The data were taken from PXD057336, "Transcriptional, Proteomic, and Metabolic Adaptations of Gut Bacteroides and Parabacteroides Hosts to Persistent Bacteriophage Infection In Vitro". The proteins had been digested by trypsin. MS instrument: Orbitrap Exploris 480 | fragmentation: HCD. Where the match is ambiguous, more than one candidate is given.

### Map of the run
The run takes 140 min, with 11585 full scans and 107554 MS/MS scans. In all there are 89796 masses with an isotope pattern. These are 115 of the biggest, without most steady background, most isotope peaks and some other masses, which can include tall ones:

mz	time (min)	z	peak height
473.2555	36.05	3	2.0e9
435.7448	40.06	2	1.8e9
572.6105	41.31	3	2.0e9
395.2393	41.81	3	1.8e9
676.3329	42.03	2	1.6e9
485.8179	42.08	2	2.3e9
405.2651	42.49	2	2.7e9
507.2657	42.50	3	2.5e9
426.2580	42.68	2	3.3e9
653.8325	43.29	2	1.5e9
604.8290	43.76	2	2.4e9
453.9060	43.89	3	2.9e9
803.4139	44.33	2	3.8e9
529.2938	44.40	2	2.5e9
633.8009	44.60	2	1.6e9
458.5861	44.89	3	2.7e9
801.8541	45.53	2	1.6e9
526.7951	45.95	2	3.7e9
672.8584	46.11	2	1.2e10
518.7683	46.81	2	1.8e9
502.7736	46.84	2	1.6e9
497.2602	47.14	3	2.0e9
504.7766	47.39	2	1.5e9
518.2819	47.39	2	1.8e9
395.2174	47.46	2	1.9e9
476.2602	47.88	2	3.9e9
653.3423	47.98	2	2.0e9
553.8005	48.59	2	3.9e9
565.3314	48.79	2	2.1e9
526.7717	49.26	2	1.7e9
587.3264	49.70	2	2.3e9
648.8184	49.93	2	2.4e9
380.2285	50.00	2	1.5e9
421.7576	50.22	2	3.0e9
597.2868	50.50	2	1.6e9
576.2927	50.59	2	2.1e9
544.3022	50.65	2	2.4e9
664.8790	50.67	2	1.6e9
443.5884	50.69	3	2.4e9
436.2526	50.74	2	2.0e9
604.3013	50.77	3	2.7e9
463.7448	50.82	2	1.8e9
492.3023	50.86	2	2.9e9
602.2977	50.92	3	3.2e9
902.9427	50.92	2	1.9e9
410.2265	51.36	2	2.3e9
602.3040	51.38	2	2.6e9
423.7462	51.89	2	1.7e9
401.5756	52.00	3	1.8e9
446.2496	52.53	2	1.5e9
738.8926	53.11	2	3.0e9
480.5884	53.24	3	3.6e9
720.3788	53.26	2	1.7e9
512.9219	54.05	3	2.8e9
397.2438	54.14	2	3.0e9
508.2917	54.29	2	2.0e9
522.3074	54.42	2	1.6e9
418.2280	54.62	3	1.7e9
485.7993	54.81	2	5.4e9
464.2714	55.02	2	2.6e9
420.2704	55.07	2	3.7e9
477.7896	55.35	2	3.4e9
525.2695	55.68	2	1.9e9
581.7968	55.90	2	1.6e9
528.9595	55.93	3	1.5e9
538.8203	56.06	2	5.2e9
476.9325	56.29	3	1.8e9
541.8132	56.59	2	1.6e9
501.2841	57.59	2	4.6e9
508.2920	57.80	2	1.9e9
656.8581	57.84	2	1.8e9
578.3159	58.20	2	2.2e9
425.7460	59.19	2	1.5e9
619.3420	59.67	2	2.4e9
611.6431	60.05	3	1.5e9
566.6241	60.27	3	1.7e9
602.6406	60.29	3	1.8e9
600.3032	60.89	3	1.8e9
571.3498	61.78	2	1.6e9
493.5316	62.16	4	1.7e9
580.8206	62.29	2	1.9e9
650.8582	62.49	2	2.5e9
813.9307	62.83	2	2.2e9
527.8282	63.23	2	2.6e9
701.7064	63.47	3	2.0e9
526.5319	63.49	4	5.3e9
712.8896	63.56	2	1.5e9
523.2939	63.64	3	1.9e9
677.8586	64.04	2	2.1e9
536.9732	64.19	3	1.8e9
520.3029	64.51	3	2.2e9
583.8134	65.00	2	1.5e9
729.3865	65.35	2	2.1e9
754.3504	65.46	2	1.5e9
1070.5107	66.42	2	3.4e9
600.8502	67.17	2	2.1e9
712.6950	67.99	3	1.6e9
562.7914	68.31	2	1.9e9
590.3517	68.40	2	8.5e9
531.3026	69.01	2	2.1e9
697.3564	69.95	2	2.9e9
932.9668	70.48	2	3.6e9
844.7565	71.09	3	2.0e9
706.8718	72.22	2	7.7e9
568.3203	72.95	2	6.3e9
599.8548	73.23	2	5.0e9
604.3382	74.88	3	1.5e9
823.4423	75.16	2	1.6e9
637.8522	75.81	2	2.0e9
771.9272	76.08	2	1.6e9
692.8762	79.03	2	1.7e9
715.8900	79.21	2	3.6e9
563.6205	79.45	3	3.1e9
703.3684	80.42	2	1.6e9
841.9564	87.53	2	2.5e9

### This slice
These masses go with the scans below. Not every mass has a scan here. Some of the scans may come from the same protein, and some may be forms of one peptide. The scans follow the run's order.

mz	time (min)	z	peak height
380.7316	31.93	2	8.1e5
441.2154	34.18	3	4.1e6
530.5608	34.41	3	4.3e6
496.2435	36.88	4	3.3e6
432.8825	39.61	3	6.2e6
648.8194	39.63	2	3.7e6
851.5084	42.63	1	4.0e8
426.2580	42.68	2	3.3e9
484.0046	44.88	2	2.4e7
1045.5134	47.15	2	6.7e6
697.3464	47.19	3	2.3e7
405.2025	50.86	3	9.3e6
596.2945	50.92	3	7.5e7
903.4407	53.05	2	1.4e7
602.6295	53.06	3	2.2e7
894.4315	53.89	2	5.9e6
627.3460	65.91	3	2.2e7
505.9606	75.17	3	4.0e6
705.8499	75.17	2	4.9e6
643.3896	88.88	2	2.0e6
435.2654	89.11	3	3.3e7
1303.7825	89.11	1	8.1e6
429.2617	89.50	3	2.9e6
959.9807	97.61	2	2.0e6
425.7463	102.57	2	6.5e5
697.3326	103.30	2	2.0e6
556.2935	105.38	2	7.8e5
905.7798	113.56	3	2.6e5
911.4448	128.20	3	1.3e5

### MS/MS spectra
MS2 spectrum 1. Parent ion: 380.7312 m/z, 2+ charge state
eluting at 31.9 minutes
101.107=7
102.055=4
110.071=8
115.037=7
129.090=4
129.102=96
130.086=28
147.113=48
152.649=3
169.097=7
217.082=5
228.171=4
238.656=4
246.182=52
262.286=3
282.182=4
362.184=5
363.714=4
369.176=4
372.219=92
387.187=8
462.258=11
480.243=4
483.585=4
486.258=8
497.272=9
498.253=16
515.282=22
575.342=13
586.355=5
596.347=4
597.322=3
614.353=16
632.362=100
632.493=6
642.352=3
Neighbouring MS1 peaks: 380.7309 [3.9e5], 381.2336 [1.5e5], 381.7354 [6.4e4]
Matched peaks: 147.11 is y1 +K, 246.18 is y2 +V, 462.26 is y4 +SE, 575.34 is y5 +L, 632.36 is y6 +G, 515.28 is b5, 614.35 is b6 +V, 129.10 is y1-H2O, 130.09 is y1-NH3, 228.17 is y2-H2O, 169.10 is b2-NH3, 282.18 is b3-NH3, 497.27 is b5-H2O, 498.25 is b5-NH3, 596.35 is b6-H2O, 597.32 is b6-NH3, 101.11 is a1, 586.36 is a6, 372.22 is precursor-NH3^2, 217.08 is internal SE, 387.19 is internal GLSE, 102.06 is immonium E
Ranking:
1) KGLSEVK - 0.90
Source protein: Elongation factor Tu (tuf, A0A3E4L1Y0, Bacteroides intestinalis)

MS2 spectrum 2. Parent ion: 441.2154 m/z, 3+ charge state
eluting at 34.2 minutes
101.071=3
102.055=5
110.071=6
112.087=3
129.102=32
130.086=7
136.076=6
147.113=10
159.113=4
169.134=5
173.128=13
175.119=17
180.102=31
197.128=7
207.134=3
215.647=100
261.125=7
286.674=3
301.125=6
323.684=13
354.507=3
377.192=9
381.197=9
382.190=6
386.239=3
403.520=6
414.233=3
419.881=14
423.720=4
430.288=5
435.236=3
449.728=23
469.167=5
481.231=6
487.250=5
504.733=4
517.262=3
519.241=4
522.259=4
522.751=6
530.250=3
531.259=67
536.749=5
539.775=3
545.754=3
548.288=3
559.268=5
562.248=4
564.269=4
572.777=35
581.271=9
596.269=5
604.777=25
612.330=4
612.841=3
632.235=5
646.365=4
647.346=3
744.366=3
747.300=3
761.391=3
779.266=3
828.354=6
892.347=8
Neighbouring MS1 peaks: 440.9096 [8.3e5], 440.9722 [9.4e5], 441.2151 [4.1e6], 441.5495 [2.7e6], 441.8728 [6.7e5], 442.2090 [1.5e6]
Matched peaks: 175.12 is y1 +R, 430.29 is y3 +VR, 215.65 is y3^2, 646.37 is y5 +TD, 323.68 is y5^2, 761.39 is y6 +D, 381.20 is y6^2, 449.73 is y7^2 +H, 531.26 is y8^2 +Y, 354.51 is y8^3, 604.78 is y9^2 +M(ox), 403.52 is y9^3, 261.13 is b2 +IM(ox), 892.35 is b7, 207.13 is y3-NH3^2, 744.37 is y6-NH3, 522.26 is y8-H2O^2, 522.75 is y8-NH3^2, 572.78 is y9-CH4SO^2, 596.27 is y9-NH3^2, 197.13 is b2-CH4SO, 828.35 is b7-CH4SO, 419.88 is precursor-CH4SO^3, 469.17 is internal HDTD, 110.07 is immonium H, 112.09 is immonium R-NH3, 136.08 is immonium Y
Ranking:
1) IM(ox)YHDTDVRR - 0.99
Source protein: Cobalt import ATP-binding protein CbiO (cbiO, A0A6N2VBE8, Bacteroides intestinalis)

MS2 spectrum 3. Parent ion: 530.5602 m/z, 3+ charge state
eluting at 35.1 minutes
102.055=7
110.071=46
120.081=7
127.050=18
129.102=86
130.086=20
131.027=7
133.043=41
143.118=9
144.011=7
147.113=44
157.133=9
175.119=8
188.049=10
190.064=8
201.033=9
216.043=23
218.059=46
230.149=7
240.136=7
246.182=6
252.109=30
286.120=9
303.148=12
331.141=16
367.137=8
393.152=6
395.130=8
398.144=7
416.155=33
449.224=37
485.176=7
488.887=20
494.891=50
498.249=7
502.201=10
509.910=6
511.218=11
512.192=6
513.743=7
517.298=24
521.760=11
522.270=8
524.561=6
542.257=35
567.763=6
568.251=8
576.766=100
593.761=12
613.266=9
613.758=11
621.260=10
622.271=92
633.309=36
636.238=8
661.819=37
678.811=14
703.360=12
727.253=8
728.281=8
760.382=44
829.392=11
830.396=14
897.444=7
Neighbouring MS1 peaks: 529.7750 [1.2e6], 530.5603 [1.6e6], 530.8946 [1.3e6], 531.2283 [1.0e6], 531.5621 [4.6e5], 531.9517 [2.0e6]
Matched peaks: -
Ranking: unknown

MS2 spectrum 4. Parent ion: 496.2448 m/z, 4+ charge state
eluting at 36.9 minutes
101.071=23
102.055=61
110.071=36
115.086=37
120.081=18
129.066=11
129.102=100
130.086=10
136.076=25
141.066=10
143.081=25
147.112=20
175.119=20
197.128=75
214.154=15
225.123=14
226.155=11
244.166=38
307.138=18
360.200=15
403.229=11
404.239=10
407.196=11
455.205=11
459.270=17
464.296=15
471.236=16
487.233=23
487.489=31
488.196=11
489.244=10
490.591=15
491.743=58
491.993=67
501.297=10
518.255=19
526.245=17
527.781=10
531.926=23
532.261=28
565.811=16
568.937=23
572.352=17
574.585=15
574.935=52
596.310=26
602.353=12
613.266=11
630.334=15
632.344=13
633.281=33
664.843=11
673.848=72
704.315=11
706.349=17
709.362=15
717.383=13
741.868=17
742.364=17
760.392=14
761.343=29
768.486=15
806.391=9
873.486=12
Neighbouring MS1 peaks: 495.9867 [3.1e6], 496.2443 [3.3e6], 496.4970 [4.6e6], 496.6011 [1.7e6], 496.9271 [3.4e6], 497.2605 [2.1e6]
Matched peaks: 147.11 is y1 +K, 244.17 is y2 +P, 501.30 is y4 +EK, 602.35 is y5 +T, 717.38 is y6 +D, 527.78 is y9^2 +VTH, 596.31 is y10^2 +H, 706.35 is y12^2 +GY, 471.24 is y12^3, 741.87 is y13^2 +A, 806.39 is y14^2 +E, 129.10 is y1-H2O, 130.09 is y1-NH3, 226.16 is y2-H2O, 225.12 is b2-NH3, 101.07 is a1, 214.15 is a2, 491.74 is precursor-H2O^4, 491.99 is precursor-NH3^4, 102.06 is immonium E, 110.07 is immonium H, 136.08 is immonium Y, 742.36 is y13^2+i
Ranking:
1) QLEEAGYHVTHDTEKPK - 0.99
Source protein: Ribosomal protein uS12 methylthiotransferase RimO (rimO, A0A3E4L1B4, Bacteroides intestinalis)
Another precursor seems to contribute: KKLVEQGADDIDR [z=3] - 175.12 is y1, 403.23 is y3, 518.26 is y4, 633.28 is y5, 704.32 is y6, 761.34 is y7

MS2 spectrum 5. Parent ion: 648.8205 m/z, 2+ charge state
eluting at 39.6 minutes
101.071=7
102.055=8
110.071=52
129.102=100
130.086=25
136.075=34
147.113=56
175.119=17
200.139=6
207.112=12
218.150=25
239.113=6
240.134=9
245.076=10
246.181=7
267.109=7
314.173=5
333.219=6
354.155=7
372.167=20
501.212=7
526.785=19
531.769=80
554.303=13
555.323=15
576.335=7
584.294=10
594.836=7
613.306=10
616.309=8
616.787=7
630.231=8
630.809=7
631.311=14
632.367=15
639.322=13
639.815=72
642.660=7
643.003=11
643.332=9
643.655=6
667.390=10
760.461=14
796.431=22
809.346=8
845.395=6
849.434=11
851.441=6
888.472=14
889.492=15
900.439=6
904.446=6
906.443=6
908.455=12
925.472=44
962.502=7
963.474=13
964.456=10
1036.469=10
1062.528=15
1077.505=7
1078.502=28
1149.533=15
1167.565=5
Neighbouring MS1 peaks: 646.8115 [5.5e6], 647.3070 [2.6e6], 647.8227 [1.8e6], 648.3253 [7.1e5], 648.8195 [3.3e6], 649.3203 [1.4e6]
Matched peaks: 175.12 is y1 +R, 554.30 is y4 +HIE, 667.39 is y5 +L, 796.43 is y6 +E, 925.47 is y7 +E, 1062.53 is y8 +H, 531.77 is y8^2, 613.31 is y9^2 +Y, 372.17 is b3 +AYH, 501.21 is b4 +E, 908.46 is y7-NH3, 354.16 is b3-H2O, 207.11 is a2, 639.82 is precursor-H2O^2, 239.11 is internal HE-CO, 267.11 is internal HE, 102.06 is immonium E, 110.07 is immonium H, 136.08 is immonium Y
Ranking:
1) AYHEELHIER - 0.99
Source protein: Ribosomal protein uS12 methylthiotransferase RimO (rimO, A0A3E4L1B4, Bacteroides intestinalis)

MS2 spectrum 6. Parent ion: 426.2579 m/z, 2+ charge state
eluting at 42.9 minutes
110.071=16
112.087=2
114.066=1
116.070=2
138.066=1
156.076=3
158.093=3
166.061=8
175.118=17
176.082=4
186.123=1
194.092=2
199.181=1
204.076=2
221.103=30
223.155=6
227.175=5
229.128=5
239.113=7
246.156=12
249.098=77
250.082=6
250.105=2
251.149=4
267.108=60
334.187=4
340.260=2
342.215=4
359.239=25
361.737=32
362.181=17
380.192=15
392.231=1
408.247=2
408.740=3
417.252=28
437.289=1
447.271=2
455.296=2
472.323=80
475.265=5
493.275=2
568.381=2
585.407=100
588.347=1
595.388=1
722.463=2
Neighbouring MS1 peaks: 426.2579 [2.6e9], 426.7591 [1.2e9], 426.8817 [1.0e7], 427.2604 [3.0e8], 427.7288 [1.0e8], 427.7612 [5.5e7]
Matched peaks: 175.12 is y1 +R, 246.16 is y2 +A, 359.24 is y3 +L, 472.32 is y4 +L, 585.41 is y5 +I, 722.46 is y6 +H, 361.74 is y6^2, 267.11 is b2 +EH, 380.19 is b3 +I, 493.28 is b4 +L, 158.09 is y1-NH3, 229.13 is y2-NH3, 342.22 is y3-NH3, 455.30 is y4-NH3, 568.38 is y5-NH3, 249.10 is b2-H2O, 362.18 is b3-H2O, 475.27 is b4-H2O, 588.35 is b5-H2O, 239.11 is a2, 417.25 is precursor-H2O^2, 199.18 is internal IL-CO, 223.16 is internal HI-CO, 227.18 is internal IL, 251.15 is internal HI, 340.26 is internal ILL, 110.07 is immonium H, 112.09 is immonium R-NH3
Ranking:
1) EHILLAR - 0.99
Source protein: Elongation factor Tu (tuf, A0A3E4L1Y0, Bacteroides intestinalis)

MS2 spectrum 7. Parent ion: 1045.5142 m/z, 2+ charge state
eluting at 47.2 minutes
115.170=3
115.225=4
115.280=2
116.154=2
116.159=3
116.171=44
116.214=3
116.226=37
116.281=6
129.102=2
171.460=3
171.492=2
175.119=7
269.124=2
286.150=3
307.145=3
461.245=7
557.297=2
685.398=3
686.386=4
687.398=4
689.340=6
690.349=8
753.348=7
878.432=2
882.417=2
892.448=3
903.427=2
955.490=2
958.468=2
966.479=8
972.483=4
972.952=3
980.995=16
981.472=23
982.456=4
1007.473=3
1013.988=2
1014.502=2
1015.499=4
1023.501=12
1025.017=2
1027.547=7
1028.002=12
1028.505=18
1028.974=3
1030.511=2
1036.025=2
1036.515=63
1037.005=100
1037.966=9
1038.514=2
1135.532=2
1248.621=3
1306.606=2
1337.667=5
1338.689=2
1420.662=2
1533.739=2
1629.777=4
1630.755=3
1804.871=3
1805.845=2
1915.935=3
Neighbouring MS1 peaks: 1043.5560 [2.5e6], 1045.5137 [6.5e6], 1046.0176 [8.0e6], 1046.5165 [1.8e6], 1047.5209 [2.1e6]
Matched peaks: 175.12 is y1 +R, 461.25 is y4 +TAN, 753.35 is y6 +YE, 981.47 is y8 +VE, 1306.61 is y11 +TSH, 1420.66 is y12 +N, 1533.74 is y13 +I, 1804.87 is y16 +GIT, 981.00 is y17^2 +R, 286.15 is b2 +ER, 557.30 is b5 +GIT, 1337.67 is b12, 1629.78 is b14 +YE, 1915.94 is b17 +TAN, 958.47 is b17^2, 972.48 is y17-NH3^2, 269.12 is b2-NH3, 955.49 is b9-NH3, 892.45 is b16-H2O^2, 1036.52 is precursor-H2O^2, 1037.01 is precursor-NH3^2
Ranking:
1) ERGITINTSHVEYETANR - 0.99
Source protein: Elongation factor Tu (tuf, A0A3E4L1Y0, Bacteroides intestinalis)

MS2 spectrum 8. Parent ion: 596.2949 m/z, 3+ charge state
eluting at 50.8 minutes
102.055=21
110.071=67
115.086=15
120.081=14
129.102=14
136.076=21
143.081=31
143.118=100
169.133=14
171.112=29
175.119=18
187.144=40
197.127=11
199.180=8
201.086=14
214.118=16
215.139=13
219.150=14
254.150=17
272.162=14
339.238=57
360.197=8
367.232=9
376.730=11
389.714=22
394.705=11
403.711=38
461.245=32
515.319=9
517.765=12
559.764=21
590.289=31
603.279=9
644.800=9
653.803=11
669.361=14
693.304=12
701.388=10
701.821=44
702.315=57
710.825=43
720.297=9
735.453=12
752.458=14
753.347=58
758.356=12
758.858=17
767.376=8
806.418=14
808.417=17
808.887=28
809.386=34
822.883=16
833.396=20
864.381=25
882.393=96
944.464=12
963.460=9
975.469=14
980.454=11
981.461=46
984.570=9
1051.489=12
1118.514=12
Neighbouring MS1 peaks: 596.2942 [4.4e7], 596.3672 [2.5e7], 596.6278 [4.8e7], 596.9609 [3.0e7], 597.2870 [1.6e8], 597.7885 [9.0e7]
Compared with scan 7, the neutral mass is about 303.15 Da lighter. Shared peaks include scan 7's y1, y4, y6 and y8.
Matched peaks: 175.12 is y1 +R, 360.20 is y3 +AN, 461.25 is y4 +T, 590.29 is y5 +E, 753.35 is y6 +Y, 882.39 is y7 +E, 981.46 is y8 +V, 1118.51 is y9 +H, 559.76 is y9^2, 603.28 is y10^2 +S, 644.80 is y11^2 +T(-h2o), 701.82 is y12^2 +N, 758.36 is y13^2 +I, 808.89 is y14^2 +T, 171.11 is b2 +GI, 272.16 is b3 +T, 669.36 is b7, 806.42 is b8 +H, 403.71 is b8^2, 517.77 is b10^2 +VE, 864.38 is y7-H2O, 963.46 is y8-H2O, 693.30 is y12-NH3^2, 254.15 is b3-H2O, 367.23 is b4-H2O, 394.71 is b8-H2O^2, 143.12 is a2, 187.14 is internal IT-CO, 197.13 is internal IT-H2O, 215.14 is internal IT, 102.06 is immonium E, 110.07 is immonium H, 136.08 is immonium Y, 758.86 is y13^2+i, 809.39 is y14^2+i
Ranking:
1) GITINT(-h2o)SHVEYETANR - 0.75
Source protein: Elongation factor Tu (tuf, A0A3E4L1Y0, Bacteroides intestinalis), if the peptide is right

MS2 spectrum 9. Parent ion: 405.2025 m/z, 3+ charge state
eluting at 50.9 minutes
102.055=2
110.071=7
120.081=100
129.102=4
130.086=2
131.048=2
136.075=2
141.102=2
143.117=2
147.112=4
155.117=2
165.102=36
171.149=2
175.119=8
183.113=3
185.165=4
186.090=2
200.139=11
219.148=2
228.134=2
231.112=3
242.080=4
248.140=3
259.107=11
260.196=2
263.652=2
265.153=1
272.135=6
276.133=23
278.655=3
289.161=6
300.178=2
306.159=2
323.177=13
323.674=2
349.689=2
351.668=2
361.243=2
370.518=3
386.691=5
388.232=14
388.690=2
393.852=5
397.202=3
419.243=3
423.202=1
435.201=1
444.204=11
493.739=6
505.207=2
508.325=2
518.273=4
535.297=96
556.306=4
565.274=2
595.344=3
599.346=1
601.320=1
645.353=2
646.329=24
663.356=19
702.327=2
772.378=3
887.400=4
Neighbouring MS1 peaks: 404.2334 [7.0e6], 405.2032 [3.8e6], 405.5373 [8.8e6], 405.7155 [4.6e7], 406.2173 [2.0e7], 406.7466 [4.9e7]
Matched peaks: 175.12 is y1 +R, 306.16 is y2 +M, 419.24 is y3 +L, 556.31 is y4 +H, 278.66 is y4^2, 772.38 is y6 +SE, 386.69 is y6^2, 887.40 is y7 +D, 444.20 is y7^2, 493.74 is y8^2 +V, 228.13 is b2 +NL, 435.20 is y7-H2O^2, 200.14 is a2, 102.06 is immonium E, 110.07 is immonium H
Ranking:
1) NLVDSEHLMR - 0.90
Source protein: Ribosomal protein uS12 methylthiotransferase RimO (rimO, A0A3E4L1B4, Bacteroides intestinalis)

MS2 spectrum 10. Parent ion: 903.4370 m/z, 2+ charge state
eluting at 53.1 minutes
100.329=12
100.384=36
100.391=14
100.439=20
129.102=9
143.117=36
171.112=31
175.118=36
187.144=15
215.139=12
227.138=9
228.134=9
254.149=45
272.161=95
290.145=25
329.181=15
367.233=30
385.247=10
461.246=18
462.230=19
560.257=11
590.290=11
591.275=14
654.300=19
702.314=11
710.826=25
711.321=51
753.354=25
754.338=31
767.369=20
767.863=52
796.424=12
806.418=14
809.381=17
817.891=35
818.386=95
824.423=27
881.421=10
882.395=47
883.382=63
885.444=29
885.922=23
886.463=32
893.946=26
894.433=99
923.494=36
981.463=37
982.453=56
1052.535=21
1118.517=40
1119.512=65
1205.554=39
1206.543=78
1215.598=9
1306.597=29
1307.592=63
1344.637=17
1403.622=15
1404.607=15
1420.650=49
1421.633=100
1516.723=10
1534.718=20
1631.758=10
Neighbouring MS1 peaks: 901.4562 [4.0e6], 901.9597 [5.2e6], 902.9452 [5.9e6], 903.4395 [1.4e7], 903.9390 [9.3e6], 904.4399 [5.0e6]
Matched peaks: 175.12 is y1 +R, 290.15 is y2 +N(deam), 462.23 is y4 +TA, 591.28 is y5 +E, 754.34 is y6 +Y, 883.38 is y7 +E, 982.45 is y8 +V, 1119.51 is y9 +H, 560.26 is y9^2, 1206.54 is y10 +S, 1307.59 is y11 +T, 654.30 is y11^2, 1421.63 is y12 +N, 711.32 is y12^2, 1534.72 is y13 +I, 767.86 is y13^2, 818.39 is y14^2 +T, 171.11 is b2 +GI, 272.16 is b3 +T, 385.25 is b4 +I, 824.42 is b8, 923.49 is b9 +V, 1052.54 is b10 +E, 1215.60 is b11 +Y, 1344.64 is b12 +E, 1516.72 is b14 +TA, 1631.76 is b15 +N(deam), 1403.62 is y12-H2O, 1404.61 is y12-NH3, 702.31 is y12-H2O^2, 809.38 is y14-H2O^2, 254.15 is b3-H2O, 367.23 is b4-H2O, 806.42 is b8-H2O, 143.12 is a2, 894.43 is precursor-H2O^2, 187.14 is internal IT-CO, 215.14 is internal IT, 228.13 is internal IN, 329.18 is internal TIN
Ranking:
1) GITINTSHVEYETAN(deam)R - 0.99
Source protein: Elongation factor Tu (tuf, A0A3E4L1Y0, Bacteroides intestinalis)

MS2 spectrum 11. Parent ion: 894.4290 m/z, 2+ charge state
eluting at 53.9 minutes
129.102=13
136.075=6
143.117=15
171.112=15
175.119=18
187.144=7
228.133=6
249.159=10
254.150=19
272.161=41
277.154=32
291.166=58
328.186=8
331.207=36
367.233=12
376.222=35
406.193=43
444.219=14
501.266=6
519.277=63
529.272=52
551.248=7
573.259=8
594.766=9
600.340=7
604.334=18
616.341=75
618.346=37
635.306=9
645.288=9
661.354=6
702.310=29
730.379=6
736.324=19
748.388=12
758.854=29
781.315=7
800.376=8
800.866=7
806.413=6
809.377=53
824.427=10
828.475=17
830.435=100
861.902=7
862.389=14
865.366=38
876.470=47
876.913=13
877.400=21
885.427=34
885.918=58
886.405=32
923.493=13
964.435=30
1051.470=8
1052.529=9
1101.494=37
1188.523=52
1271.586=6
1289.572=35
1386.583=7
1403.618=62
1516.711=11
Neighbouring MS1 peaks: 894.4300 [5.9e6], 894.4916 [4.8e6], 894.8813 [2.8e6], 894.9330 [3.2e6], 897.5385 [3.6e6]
Against scan 10, this peptide measures about 18.02 Da lighter. Recurring here: that scan's b2, b3, b8, b9, b10, b14 and y1. Moved by the same mass: scan 10's y4 to 444.22, y5 to 573.26, y6 to 736.32, y7 to 865.37, y8 to 964.44.
Matched peaks: 175.12 is y1 +R, 444.22 is y4 +TAN(-nh3), 573.26 is y5 +E, 736.32 is y6 +Y, 865.37 is y7 +E, 964.44 is y8 +V, 1101.49 is y9 +H, 551.25 is y9^2, 1188.52 is y10 +S, 594.77 is y10^2, 1289.57 is y11 +T, 645.29 is y11^2, 1403.62 is y12 +N, 702.31 is y12^2, 809.38 is y14^2 +TI, 171.11 is b2 +GI, 272.16 is b3 +T, 824.43 is b8, 923.49 is b9 +V, 1052.53 is b10 +E, 1516.71 is b14, 1386.58 is y12-NH3, 800.38 is y14-H2O^2, 800.87 is y14-NH3^2, 254.15 is b3-H2O, 367.23 is b4-H2O, 806.41 is b8-H2O, 143.12 is a2, 885.43 is precursor-H2O^2, 885.92 is precursor-NH3^2, 228.13 is internal IN, 136.08 is immonium Y
Ranking:
1) GITINTSHVEYETAN(-nh3)R - 0.70
Source protein: Elongation factor Tu (tuf, A0A3E4L1Y0, Bacteroides intestinalis), if the peptide is right

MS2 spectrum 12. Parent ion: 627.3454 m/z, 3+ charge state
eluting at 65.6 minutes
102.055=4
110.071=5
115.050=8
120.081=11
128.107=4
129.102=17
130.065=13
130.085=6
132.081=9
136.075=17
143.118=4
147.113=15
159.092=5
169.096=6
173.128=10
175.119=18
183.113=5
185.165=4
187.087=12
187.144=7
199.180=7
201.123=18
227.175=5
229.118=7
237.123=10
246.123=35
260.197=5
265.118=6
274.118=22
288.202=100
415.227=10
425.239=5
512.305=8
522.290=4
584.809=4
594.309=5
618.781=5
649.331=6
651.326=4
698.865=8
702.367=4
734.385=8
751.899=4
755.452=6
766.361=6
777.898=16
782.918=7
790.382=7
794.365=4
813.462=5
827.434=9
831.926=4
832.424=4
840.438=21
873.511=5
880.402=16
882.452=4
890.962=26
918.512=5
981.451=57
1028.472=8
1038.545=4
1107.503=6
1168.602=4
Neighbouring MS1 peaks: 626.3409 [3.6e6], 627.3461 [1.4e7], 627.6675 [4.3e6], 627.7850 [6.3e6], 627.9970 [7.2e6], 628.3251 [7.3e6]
Matched peaks: -
Ranking: no peptide assigned

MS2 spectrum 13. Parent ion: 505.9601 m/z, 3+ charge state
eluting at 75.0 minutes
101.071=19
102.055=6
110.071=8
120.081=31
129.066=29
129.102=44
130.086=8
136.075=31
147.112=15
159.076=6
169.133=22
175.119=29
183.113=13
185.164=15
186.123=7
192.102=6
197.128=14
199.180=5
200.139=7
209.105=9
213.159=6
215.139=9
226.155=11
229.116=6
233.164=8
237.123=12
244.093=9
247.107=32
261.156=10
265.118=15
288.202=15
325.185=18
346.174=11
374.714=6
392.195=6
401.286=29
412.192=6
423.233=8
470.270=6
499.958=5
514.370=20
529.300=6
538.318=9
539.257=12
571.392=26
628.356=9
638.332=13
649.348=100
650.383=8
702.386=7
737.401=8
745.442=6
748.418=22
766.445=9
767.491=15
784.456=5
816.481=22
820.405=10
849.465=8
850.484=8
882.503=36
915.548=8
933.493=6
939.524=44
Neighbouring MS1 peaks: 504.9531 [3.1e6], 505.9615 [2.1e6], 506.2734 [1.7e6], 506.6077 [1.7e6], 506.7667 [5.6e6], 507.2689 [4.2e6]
Matched peaks: 147.11 is y1 +K, 261.16 is y2 +N, 392.20 is y3 +M, 539.26 is y4 +F, 638.33 is y5 +V, 737.40 is y6 +V, 850.48 is y7 +L, 538.32 is y9^2 +PK, 628.36 is b11^2, 129.10 is y1-H2O, 130.09 is y1-NH3, 423.23 is b4-H2O, 325.19 is b6-NH3^2, 101.07 is a1, 200.14 is a2, 499.96 is precursor-H2O^3, 120.08 is immonium F
Ranking:
1) QVNVPKLVVFMNK - 0.99
Source protein: Elongation factor Tu (tuf, A0A3E4L1Y0, Bacteroides intestinalis)

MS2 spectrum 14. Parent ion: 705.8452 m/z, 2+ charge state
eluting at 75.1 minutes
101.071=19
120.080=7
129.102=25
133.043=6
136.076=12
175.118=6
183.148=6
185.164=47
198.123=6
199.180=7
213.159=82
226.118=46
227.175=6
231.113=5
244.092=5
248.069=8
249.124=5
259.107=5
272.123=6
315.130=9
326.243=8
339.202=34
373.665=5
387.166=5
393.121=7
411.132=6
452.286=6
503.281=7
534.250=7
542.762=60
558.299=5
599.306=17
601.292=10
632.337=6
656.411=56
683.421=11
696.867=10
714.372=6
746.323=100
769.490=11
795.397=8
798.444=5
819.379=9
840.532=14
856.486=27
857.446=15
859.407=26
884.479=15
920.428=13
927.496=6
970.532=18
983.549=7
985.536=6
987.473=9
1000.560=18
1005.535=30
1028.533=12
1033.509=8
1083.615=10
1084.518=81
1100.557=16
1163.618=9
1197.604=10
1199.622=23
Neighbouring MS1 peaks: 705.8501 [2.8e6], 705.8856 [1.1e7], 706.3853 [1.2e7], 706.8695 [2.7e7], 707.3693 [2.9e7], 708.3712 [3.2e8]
Matched peaks: 175.12 is y1 +R, 656.41 is y6, 769.49 is y7 +I, 840.53 is y8 +A, 1000.56 is y9 +C(cam), 1163.62 is y10 +Y, 248.07 is b2 +C(cam)S, 411.13 is b3 +Y, 393.12 is b3-H2O, 133.04 is a1, 136.08 is immonium Y
Ranking:
1) C(cam)SYC(cam)AIPIITGR - 0.90
Source protein: Ribosomal protein uS12 methylthiotransferase RimO (rimO, A0A3E4L1B4, Bacteroides intestinalis)
Another precursor seems to contribute: VILPQLPGC(cam)EAGR [z=2] - 213.16 is b2, 326.24 is b3, 746.32 is y7, 859.41 is y8, 1084.52 is y10, 1197.60 is y11

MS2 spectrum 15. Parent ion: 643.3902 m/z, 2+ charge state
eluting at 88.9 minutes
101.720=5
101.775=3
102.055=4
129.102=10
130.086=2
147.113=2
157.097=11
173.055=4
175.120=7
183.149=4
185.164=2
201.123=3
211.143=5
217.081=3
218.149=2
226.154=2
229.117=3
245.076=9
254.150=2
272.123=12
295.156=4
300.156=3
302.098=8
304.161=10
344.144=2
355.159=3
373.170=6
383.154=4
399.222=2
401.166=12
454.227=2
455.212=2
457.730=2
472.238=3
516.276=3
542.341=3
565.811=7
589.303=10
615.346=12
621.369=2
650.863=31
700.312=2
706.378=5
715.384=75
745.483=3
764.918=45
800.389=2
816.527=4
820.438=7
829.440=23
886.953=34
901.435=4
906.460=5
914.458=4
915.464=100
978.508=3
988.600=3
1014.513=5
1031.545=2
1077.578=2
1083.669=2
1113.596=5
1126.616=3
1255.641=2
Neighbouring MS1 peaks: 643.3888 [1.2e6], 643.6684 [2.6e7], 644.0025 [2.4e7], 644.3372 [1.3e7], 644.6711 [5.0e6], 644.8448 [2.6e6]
Matched peaks: 147.11 is y1 +K, 218.15 is y2 +A, 745.48 is y7, 816.53 is y8 +A, 988.60 is y10 +TA, 399.22 is b4, 129.10 is y1-H2O, 130.09 is y1-NH3, 201.12 is y2-NH3, 1083.67 is y11-H2O, 542.34 is y11-H2O^2, 157.10 is a2
Ranking:
1) TT(-h2o)LTAAITTVLAK - 0.15
2) TTLT(-h2o)AAITTVLAK - 0.10
3) T(-h2o)TLTAAITTVLAK - 0.05
The doubt is over which residue is modified.
Source protein: Elongation factor Tu (tuf, A0A3E4L1Y0, Bacteroides intestinalis), if the peptide is right

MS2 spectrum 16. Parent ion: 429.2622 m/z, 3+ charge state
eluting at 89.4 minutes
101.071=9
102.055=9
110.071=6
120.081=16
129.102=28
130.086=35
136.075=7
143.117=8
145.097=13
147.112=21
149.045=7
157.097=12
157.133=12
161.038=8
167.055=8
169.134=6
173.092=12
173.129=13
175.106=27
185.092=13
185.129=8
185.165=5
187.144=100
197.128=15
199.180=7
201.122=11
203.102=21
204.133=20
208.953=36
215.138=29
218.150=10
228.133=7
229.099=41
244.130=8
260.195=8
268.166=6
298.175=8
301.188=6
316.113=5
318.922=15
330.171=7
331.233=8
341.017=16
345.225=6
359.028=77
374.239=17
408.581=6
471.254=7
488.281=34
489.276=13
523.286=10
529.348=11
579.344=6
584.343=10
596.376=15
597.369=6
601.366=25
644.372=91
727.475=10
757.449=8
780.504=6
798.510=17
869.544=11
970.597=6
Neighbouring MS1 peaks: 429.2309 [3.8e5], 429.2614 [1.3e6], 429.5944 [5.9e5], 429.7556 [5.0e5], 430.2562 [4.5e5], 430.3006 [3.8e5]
Matched peaks: 147.11 is y1 +K, 218.15 is y2 +A, 331.23 is y3 +L, 727.48 is y7, 798.51 is y8 +A, 869.54 is y9 +A, 970.60 is y10 +T, 203.10 is b2 +TT, 129.10 is y1-H2O, 130.09 is y1-NH3, 201.12 is y2-NH3, 596.38 is y6-H2O, 597.37 is y6-NH3, 780.50 is y8-H2O, 185.09 is b2-H2O, 298.18 is b3-H2O, 175.11 is a2, 244.13 is internal TAA, 268.17 is internal AIT(-h2o)
Ranking:
1) TTLTAAIT(-h2o)TVLAK - 0.45
2) TTLTAAITT(-h2o)VLAK - 0.45
The doubt is over which residue is modified.
Source protein: Elongation factor Tu (tuf, A0A3E4L1Y0, Bacteroides intestinalis)

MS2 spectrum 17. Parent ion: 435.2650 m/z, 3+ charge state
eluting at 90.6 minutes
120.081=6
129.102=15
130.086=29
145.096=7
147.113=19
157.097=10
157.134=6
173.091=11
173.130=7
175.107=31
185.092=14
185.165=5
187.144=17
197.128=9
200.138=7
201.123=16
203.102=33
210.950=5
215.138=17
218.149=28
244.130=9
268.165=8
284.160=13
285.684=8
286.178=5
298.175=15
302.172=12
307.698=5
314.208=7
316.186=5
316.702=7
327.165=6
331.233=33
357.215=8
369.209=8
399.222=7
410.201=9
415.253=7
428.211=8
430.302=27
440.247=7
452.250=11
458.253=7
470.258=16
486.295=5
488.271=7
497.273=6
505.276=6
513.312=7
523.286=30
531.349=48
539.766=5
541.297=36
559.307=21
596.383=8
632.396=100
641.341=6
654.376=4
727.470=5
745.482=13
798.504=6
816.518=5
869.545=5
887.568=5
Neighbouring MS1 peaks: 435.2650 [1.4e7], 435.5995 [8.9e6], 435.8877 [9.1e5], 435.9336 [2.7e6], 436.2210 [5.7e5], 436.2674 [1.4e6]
Matched peaks: 147.11 is y1 +K, 218.15 is y2 +A, 331.23 is y3 +L, 430.30 is y4 +V, 531.35 is y5 +T, 632.40 is y6 +T, 316.70 is y6^2, 745.48 is y7 +I, 816.52 is y8 +A, 203.10 is b2 +TT, 316.19 is b3 +L, 488.27 is b5 +TA, 559.31 is b6 +A, 129.10 is y1-H2O, 130.09 is y1-NH3, 200.14 is y2-H2O, 201.12 is y2-NH3, 314.21 is y3-NH3, 307.70 is y6-H2O^2, 727.47 is y7-H2O, 798.50 is y8-H2O, 869.55 is y9-H2O, 486.30 is y10-NH3^2, 185.09 is b2-H2O, 298.18 is b3-H2O, 399.22 is b4-H2O, 470.26 is b5-H2O, 541.30 is b6-H2O, 654.38 is b7-H2O, 175.11 is a2, 145.10 is internal TA-CO, 173.09 is internal TA, 187.14 is internal TL-CO, 197.13 is internal TL-H2O, 215.14 is internal TL, 244.13 is internal TAA, 268.17 is internal LTA-H2O, 284.16 is internal TTV-H2O, 286.18 is internal LTA, 302.17 is internal TTV, 357.22 is internal LTAA, 415.25 is internal ITTV
Ranking:
1) TTLTAAITTVLAK - 0.99
Source protein: Elongation factor Tu (tuf, A0A3E4L1Y0, Bacteroides intestinalis)

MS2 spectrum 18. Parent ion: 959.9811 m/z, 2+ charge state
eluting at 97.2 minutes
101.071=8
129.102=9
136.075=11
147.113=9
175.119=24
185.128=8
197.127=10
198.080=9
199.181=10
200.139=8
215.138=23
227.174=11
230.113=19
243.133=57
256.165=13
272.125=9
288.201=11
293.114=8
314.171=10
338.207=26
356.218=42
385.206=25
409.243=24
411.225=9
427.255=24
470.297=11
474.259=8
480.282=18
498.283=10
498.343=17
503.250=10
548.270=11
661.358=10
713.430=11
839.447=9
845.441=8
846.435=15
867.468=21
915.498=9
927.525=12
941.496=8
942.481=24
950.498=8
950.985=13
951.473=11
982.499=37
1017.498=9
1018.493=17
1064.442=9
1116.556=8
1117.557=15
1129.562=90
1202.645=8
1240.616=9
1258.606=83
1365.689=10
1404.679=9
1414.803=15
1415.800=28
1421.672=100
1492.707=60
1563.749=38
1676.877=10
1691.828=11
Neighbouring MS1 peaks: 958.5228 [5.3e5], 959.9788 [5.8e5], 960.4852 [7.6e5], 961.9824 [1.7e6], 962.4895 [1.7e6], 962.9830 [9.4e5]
Matched peaks: 175.12 is y1 +R, 288.20 is y2 +I, 498.34 is y4 +PI, 713.43 is y6 +NT, 867.47 is y8 +GD(-h2o), 982.50 is y9 +D, 1129.56 is y10 +F, 1258.61 is y11 +E, 1421.67 is y12 +Y, 1492.71 is y13 +A, 1563.75 is y14 +A, 243.13 is b2 +EL, 356.22 is b3 +L, 427.26 is b4 +A, 661.36 is b6 +AY, 338.21 is b3-H2O, 409.24 is b4-H2O, 480.28 is b5-H2O, 215.14 is a2, 950.99 is precursor-H2O^2, 951.47 is precursor-NH3^2, 185.13 is internal LA, 199.18 is internal LL-CO, 227.17 is internal LL, 256.17 is internal LAA, 293.11 is internal YE, 136.08 is immonium Y
Ranking:
1) ELLAAYEFDGD(-h2o)NTPIIR - 0.85
Source protein: Elongation factor Tu (tuf, A0A3E4L1Y0, Bacteroides intestinalis)

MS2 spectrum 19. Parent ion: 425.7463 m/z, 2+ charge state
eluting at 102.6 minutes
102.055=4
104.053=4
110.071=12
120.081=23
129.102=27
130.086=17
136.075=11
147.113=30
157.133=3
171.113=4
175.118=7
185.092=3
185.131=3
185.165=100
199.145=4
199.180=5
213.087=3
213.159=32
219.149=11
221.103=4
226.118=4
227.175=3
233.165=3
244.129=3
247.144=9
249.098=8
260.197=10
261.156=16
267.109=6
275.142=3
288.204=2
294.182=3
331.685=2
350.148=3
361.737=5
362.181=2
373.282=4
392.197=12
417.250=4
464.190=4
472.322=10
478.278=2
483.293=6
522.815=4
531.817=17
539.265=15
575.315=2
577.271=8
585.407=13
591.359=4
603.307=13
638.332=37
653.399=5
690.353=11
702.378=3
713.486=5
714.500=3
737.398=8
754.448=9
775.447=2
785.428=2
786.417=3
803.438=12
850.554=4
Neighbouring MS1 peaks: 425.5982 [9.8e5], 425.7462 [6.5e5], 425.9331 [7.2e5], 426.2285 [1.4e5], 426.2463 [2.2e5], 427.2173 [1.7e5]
Relative to scan 13, this peptide measures about 665.38 Da lighter. Recurring here: that scan's y1, y2, y3, y4, y5 and y6.
Matched peaks: 147.11 is y1 +K, 261.16 is y2 +N, 392.20 is y3 +M, 539.27 is y4 +F, 638.33 is y5 +V, 737.40 is y6 +V, 213.16 is b2 +LV, 129.10 is y1-H2O, 130.09 is y1-NH3, 244.13 is y2-NH3, 185.17 is a2, 199.15 is internal VV, 219.15 is internal VF-CO, 247.14 is internal VF, 104.05 is immonium M, 120.08 is immonium F
Ranking:
1) LVVFMNK - 0.99
Source protein: Elongation factor Tu (tuf, A0A3E4L1Y0, Bacteroides intestinalis)

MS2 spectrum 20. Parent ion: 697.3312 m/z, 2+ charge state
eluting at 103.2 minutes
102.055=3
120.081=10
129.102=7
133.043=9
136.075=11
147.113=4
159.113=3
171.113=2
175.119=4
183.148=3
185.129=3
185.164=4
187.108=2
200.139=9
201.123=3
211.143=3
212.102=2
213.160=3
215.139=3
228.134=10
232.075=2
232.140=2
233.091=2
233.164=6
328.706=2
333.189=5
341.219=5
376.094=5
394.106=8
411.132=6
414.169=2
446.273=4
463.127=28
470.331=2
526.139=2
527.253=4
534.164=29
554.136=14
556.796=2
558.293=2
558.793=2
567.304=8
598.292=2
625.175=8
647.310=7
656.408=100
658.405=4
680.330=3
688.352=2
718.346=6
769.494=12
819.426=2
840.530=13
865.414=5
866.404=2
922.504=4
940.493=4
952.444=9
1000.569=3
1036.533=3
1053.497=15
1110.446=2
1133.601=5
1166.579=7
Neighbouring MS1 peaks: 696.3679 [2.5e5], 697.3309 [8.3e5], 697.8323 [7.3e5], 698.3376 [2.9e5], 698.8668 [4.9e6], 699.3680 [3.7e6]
Compared with scan 14, the neutral mass is about 17.03 Da lighter. Shared peaks include that scan's y1, y6, y7, y8 and y9. Shifted by that mass: scan 14's b3 to 394.11.
Matched peaks: 175.12 is y1 +R, 232.14 is y2 +G, 333.19 is y3 +T, 446.27 is y4 +I, 656.41 is y6 +PI, 328.71 is y6^2, 769.49 is y7 +I, 840.53 is y8 +A, 1000.57 is y9 +C(cam), 394.11 is b3 +C(pyrocam)SY, 554.14 is b4 +C(cam), 625.18 is b5 +A, 376.09 is b3-H2O, 526.14 is a4, 183.15 is internal IP-CO, 185.13 is internal AI, 211.14 is internal IP, 215.14 is internal IT, 232.08 is internal C(cam)A, 411.13 is internal SYC(cam), 133.04 is immonium C(cam), 136.08 is immonium Y
Ranking:
1) C(pyrocam)SYC(cam)AIPIITGR - 0.70
Source protein: Ribosomal protein uS12 methylthiotransferase RimO (rimO, A0A3E4L1B4, Bacteroides intestinalis), if the peptide is right

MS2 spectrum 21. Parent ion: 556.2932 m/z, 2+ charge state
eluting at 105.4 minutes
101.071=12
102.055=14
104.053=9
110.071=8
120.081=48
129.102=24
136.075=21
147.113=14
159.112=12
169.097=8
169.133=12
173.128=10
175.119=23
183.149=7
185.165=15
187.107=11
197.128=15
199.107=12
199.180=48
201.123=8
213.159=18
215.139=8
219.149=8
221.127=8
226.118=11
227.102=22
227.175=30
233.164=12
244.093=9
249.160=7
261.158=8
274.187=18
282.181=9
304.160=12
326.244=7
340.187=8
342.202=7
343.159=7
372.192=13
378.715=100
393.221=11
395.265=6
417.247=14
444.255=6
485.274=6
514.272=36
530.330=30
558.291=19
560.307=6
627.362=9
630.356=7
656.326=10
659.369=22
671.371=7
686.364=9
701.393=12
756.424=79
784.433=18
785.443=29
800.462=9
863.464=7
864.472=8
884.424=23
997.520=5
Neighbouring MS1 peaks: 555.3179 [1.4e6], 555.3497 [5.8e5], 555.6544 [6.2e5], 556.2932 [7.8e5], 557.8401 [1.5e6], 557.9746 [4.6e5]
Matched peaks: 175.12 is y1 +R, 304.16 is y2 +E, 417.25 is y3 +I, 530.33 is y4 +L, 659.37 is y5 +E, 756.42 is y6 +P, 378.72 is y6^2, 340.19 is internal LPE, 101.07 is immonium Q, 102.06 is immonium E, 104.05 is immonium M
Ranking:
1) (pyro)-QMLPELIER - 0.99
Source protein: Ribosomal protein uS12 methylthiotransferase RimO (rimO, A0A3E4L1B4, Bacteroides intestinalis)

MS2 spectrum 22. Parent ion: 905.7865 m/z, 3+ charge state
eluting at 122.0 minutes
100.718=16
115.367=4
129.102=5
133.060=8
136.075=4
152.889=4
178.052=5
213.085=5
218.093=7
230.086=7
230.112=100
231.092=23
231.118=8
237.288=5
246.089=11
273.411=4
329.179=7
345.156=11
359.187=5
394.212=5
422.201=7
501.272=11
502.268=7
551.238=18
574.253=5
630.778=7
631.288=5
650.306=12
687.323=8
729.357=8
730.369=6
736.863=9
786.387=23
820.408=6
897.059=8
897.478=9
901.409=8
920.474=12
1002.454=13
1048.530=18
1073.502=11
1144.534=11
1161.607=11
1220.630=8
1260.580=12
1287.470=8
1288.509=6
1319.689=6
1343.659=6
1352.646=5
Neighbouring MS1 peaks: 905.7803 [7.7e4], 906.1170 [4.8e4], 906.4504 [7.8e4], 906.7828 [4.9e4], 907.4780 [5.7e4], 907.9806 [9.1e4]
Matched peaks: 501.27 is y4, 729.36 is y6 +PM, 786.39 is y7 +G, 901.41 is y8 +D, 1002.45 is y9 +T, 1073.50 is y10 +A, 1144.53 is y11 +A, 246.09 is b2 +NM, 345.16 is b3 +V, 574.25 is b6 +TGA, 1260.58 is b13, 897.48 is y18-H2O^2, 218.09 is a2, 230.11 is internal TGA, 329.18 is internal VTGA, 231.12 is internal TGA+i
Ranking:
1) NMVTGAAQMDGAIIVVAATDGPMPQTR - 0.90
Source protein: Elongation factor Tu (tuf, A0A3E4L1Y0, Bacteroides intestinalis)

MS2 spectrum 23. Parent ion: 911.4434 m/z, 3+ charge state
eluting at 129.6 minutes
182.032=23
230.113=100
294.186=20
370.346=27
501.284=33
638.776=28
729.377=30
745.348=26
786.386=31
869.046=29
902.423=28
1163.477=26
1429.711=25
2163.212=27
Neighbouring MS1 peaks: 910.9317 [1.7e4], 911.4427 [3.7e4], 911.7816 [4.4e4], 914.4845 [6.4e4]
Matched peaks: 501.28 is y4, 729.38 is y6 +PM, 786.39 is y7 +G, 1163.48 is b12, 230.11 is internal TGA
Ranking:
1) NMVTGAAQM(ox)DGAIIVVAATDGPMPQTR as its M+1 isotope - 0.30
2) NM(ox)VTGAAQMDGAIIVVAATDGPMPQTR as its M+1 isotope - 0.30
The doubt is over which residue is modified.
Source protein: Elongation factor Tu (tuf, A0A3E4L1Y0, Bacteroides intestinalis), if the peptide is right

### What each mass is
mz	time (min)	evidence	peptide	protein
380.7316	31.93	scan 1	KGLSEVK	tuf
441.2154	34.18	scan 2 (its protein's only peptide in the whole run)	IM(ox)YHDTDVRR	cbiO (rests on one peptide)
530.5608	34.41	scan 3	not assigned	-
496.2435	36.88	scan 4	QLEEAGYHVTHDTEKPK	rimO
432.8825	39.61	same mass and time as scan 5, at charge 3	AYHEELHIER	rimO
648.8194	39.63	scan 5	AYHEELHIER	rimO
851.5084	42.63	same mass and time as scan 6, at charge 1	EHILLAR	tuf
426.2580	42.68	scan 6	EHILLAR	tuf
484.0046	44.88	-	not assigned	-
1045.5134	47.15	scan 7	ERGITINTSHVEYETANR	tuf
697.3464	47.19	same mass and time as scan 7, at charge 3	ERGITINTSHVEYETANR	tuf
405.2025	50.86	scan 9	NLVDSEHLMR	rimO
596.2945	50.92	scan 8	GITINT(-h2o)SHVEYETANR (uncertain)	tuf, if the peptide is right
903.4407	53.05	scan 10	GITINTSHVEYETAN(deam)R	tuf
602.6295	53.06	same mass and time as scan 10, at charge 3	GITINTSHVEYETAN(deam)R	tuf
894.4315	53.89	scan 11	GITINTSHVEYETAN(-nh3)R (uncertain)	tuf, if the peptide is right
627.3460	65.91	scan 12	not assigned	-
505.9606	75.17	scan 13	QVNVPKLVVFMNK	tuf
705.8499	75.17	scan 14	C(cam)SYC(cam)AIPIITGR	rimO
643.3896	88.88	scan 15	TT(-h2o)LTAAITTVLAK (only a guess)	tuf, if the peptide is right
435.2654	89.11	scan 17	TTLTAAITTVLAK	tuf
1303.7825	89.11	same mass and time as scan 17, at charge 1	TTLTAAITTVLAK	tuf
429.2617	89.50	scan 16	TTLTAAIT(-h2o)TVLAK (site uncertain)	tuf
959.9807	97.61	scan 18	ELLAAYEFDGD(-h2o)NTPIIR	tuf
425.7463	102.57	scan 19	LVVFMNK	tuf
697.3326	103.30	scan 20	C(pyrocam)SYC(cam)AIPIITGR (uncertain)	rimO, if the peptide is right
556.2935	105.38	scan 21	(pyro)-QMLPELIER	rimO
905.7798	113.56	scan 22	NMVTGAAQMDGAIIVVAATDGPMPQTR	tuf
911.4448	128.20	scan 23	NMVTGAAQM(ox)DGAIIVVAATDGPMPQTR as its M+1 isotope (only a guess)	tuf, if the peptide is right

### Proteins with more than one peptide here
- Scans 1, 6, 7, 10, 13, 16, 17, 18, 19 and 22: 9 peptides of Elongation factor Tu (tuf, A0A3E4L1Y0, Bacteroides intestinalis). These scans cover residues 26-45, 58-75, 91-137 and 156-172 of its 394 residues. Scans 8, 11, 15 and 23 may belong here too.
- Scans 4, 5, 9, 14 and 21: 5 peptides of Ribosomal protein uS12 methylthiotransferase RimO (rimO, A0A3E4L1B4, Bacteroides intestinalis). These scans cover residues 16-42, 120-129, 150-161 and 203-211 of its 432 residues. Scan 20 may belong here too.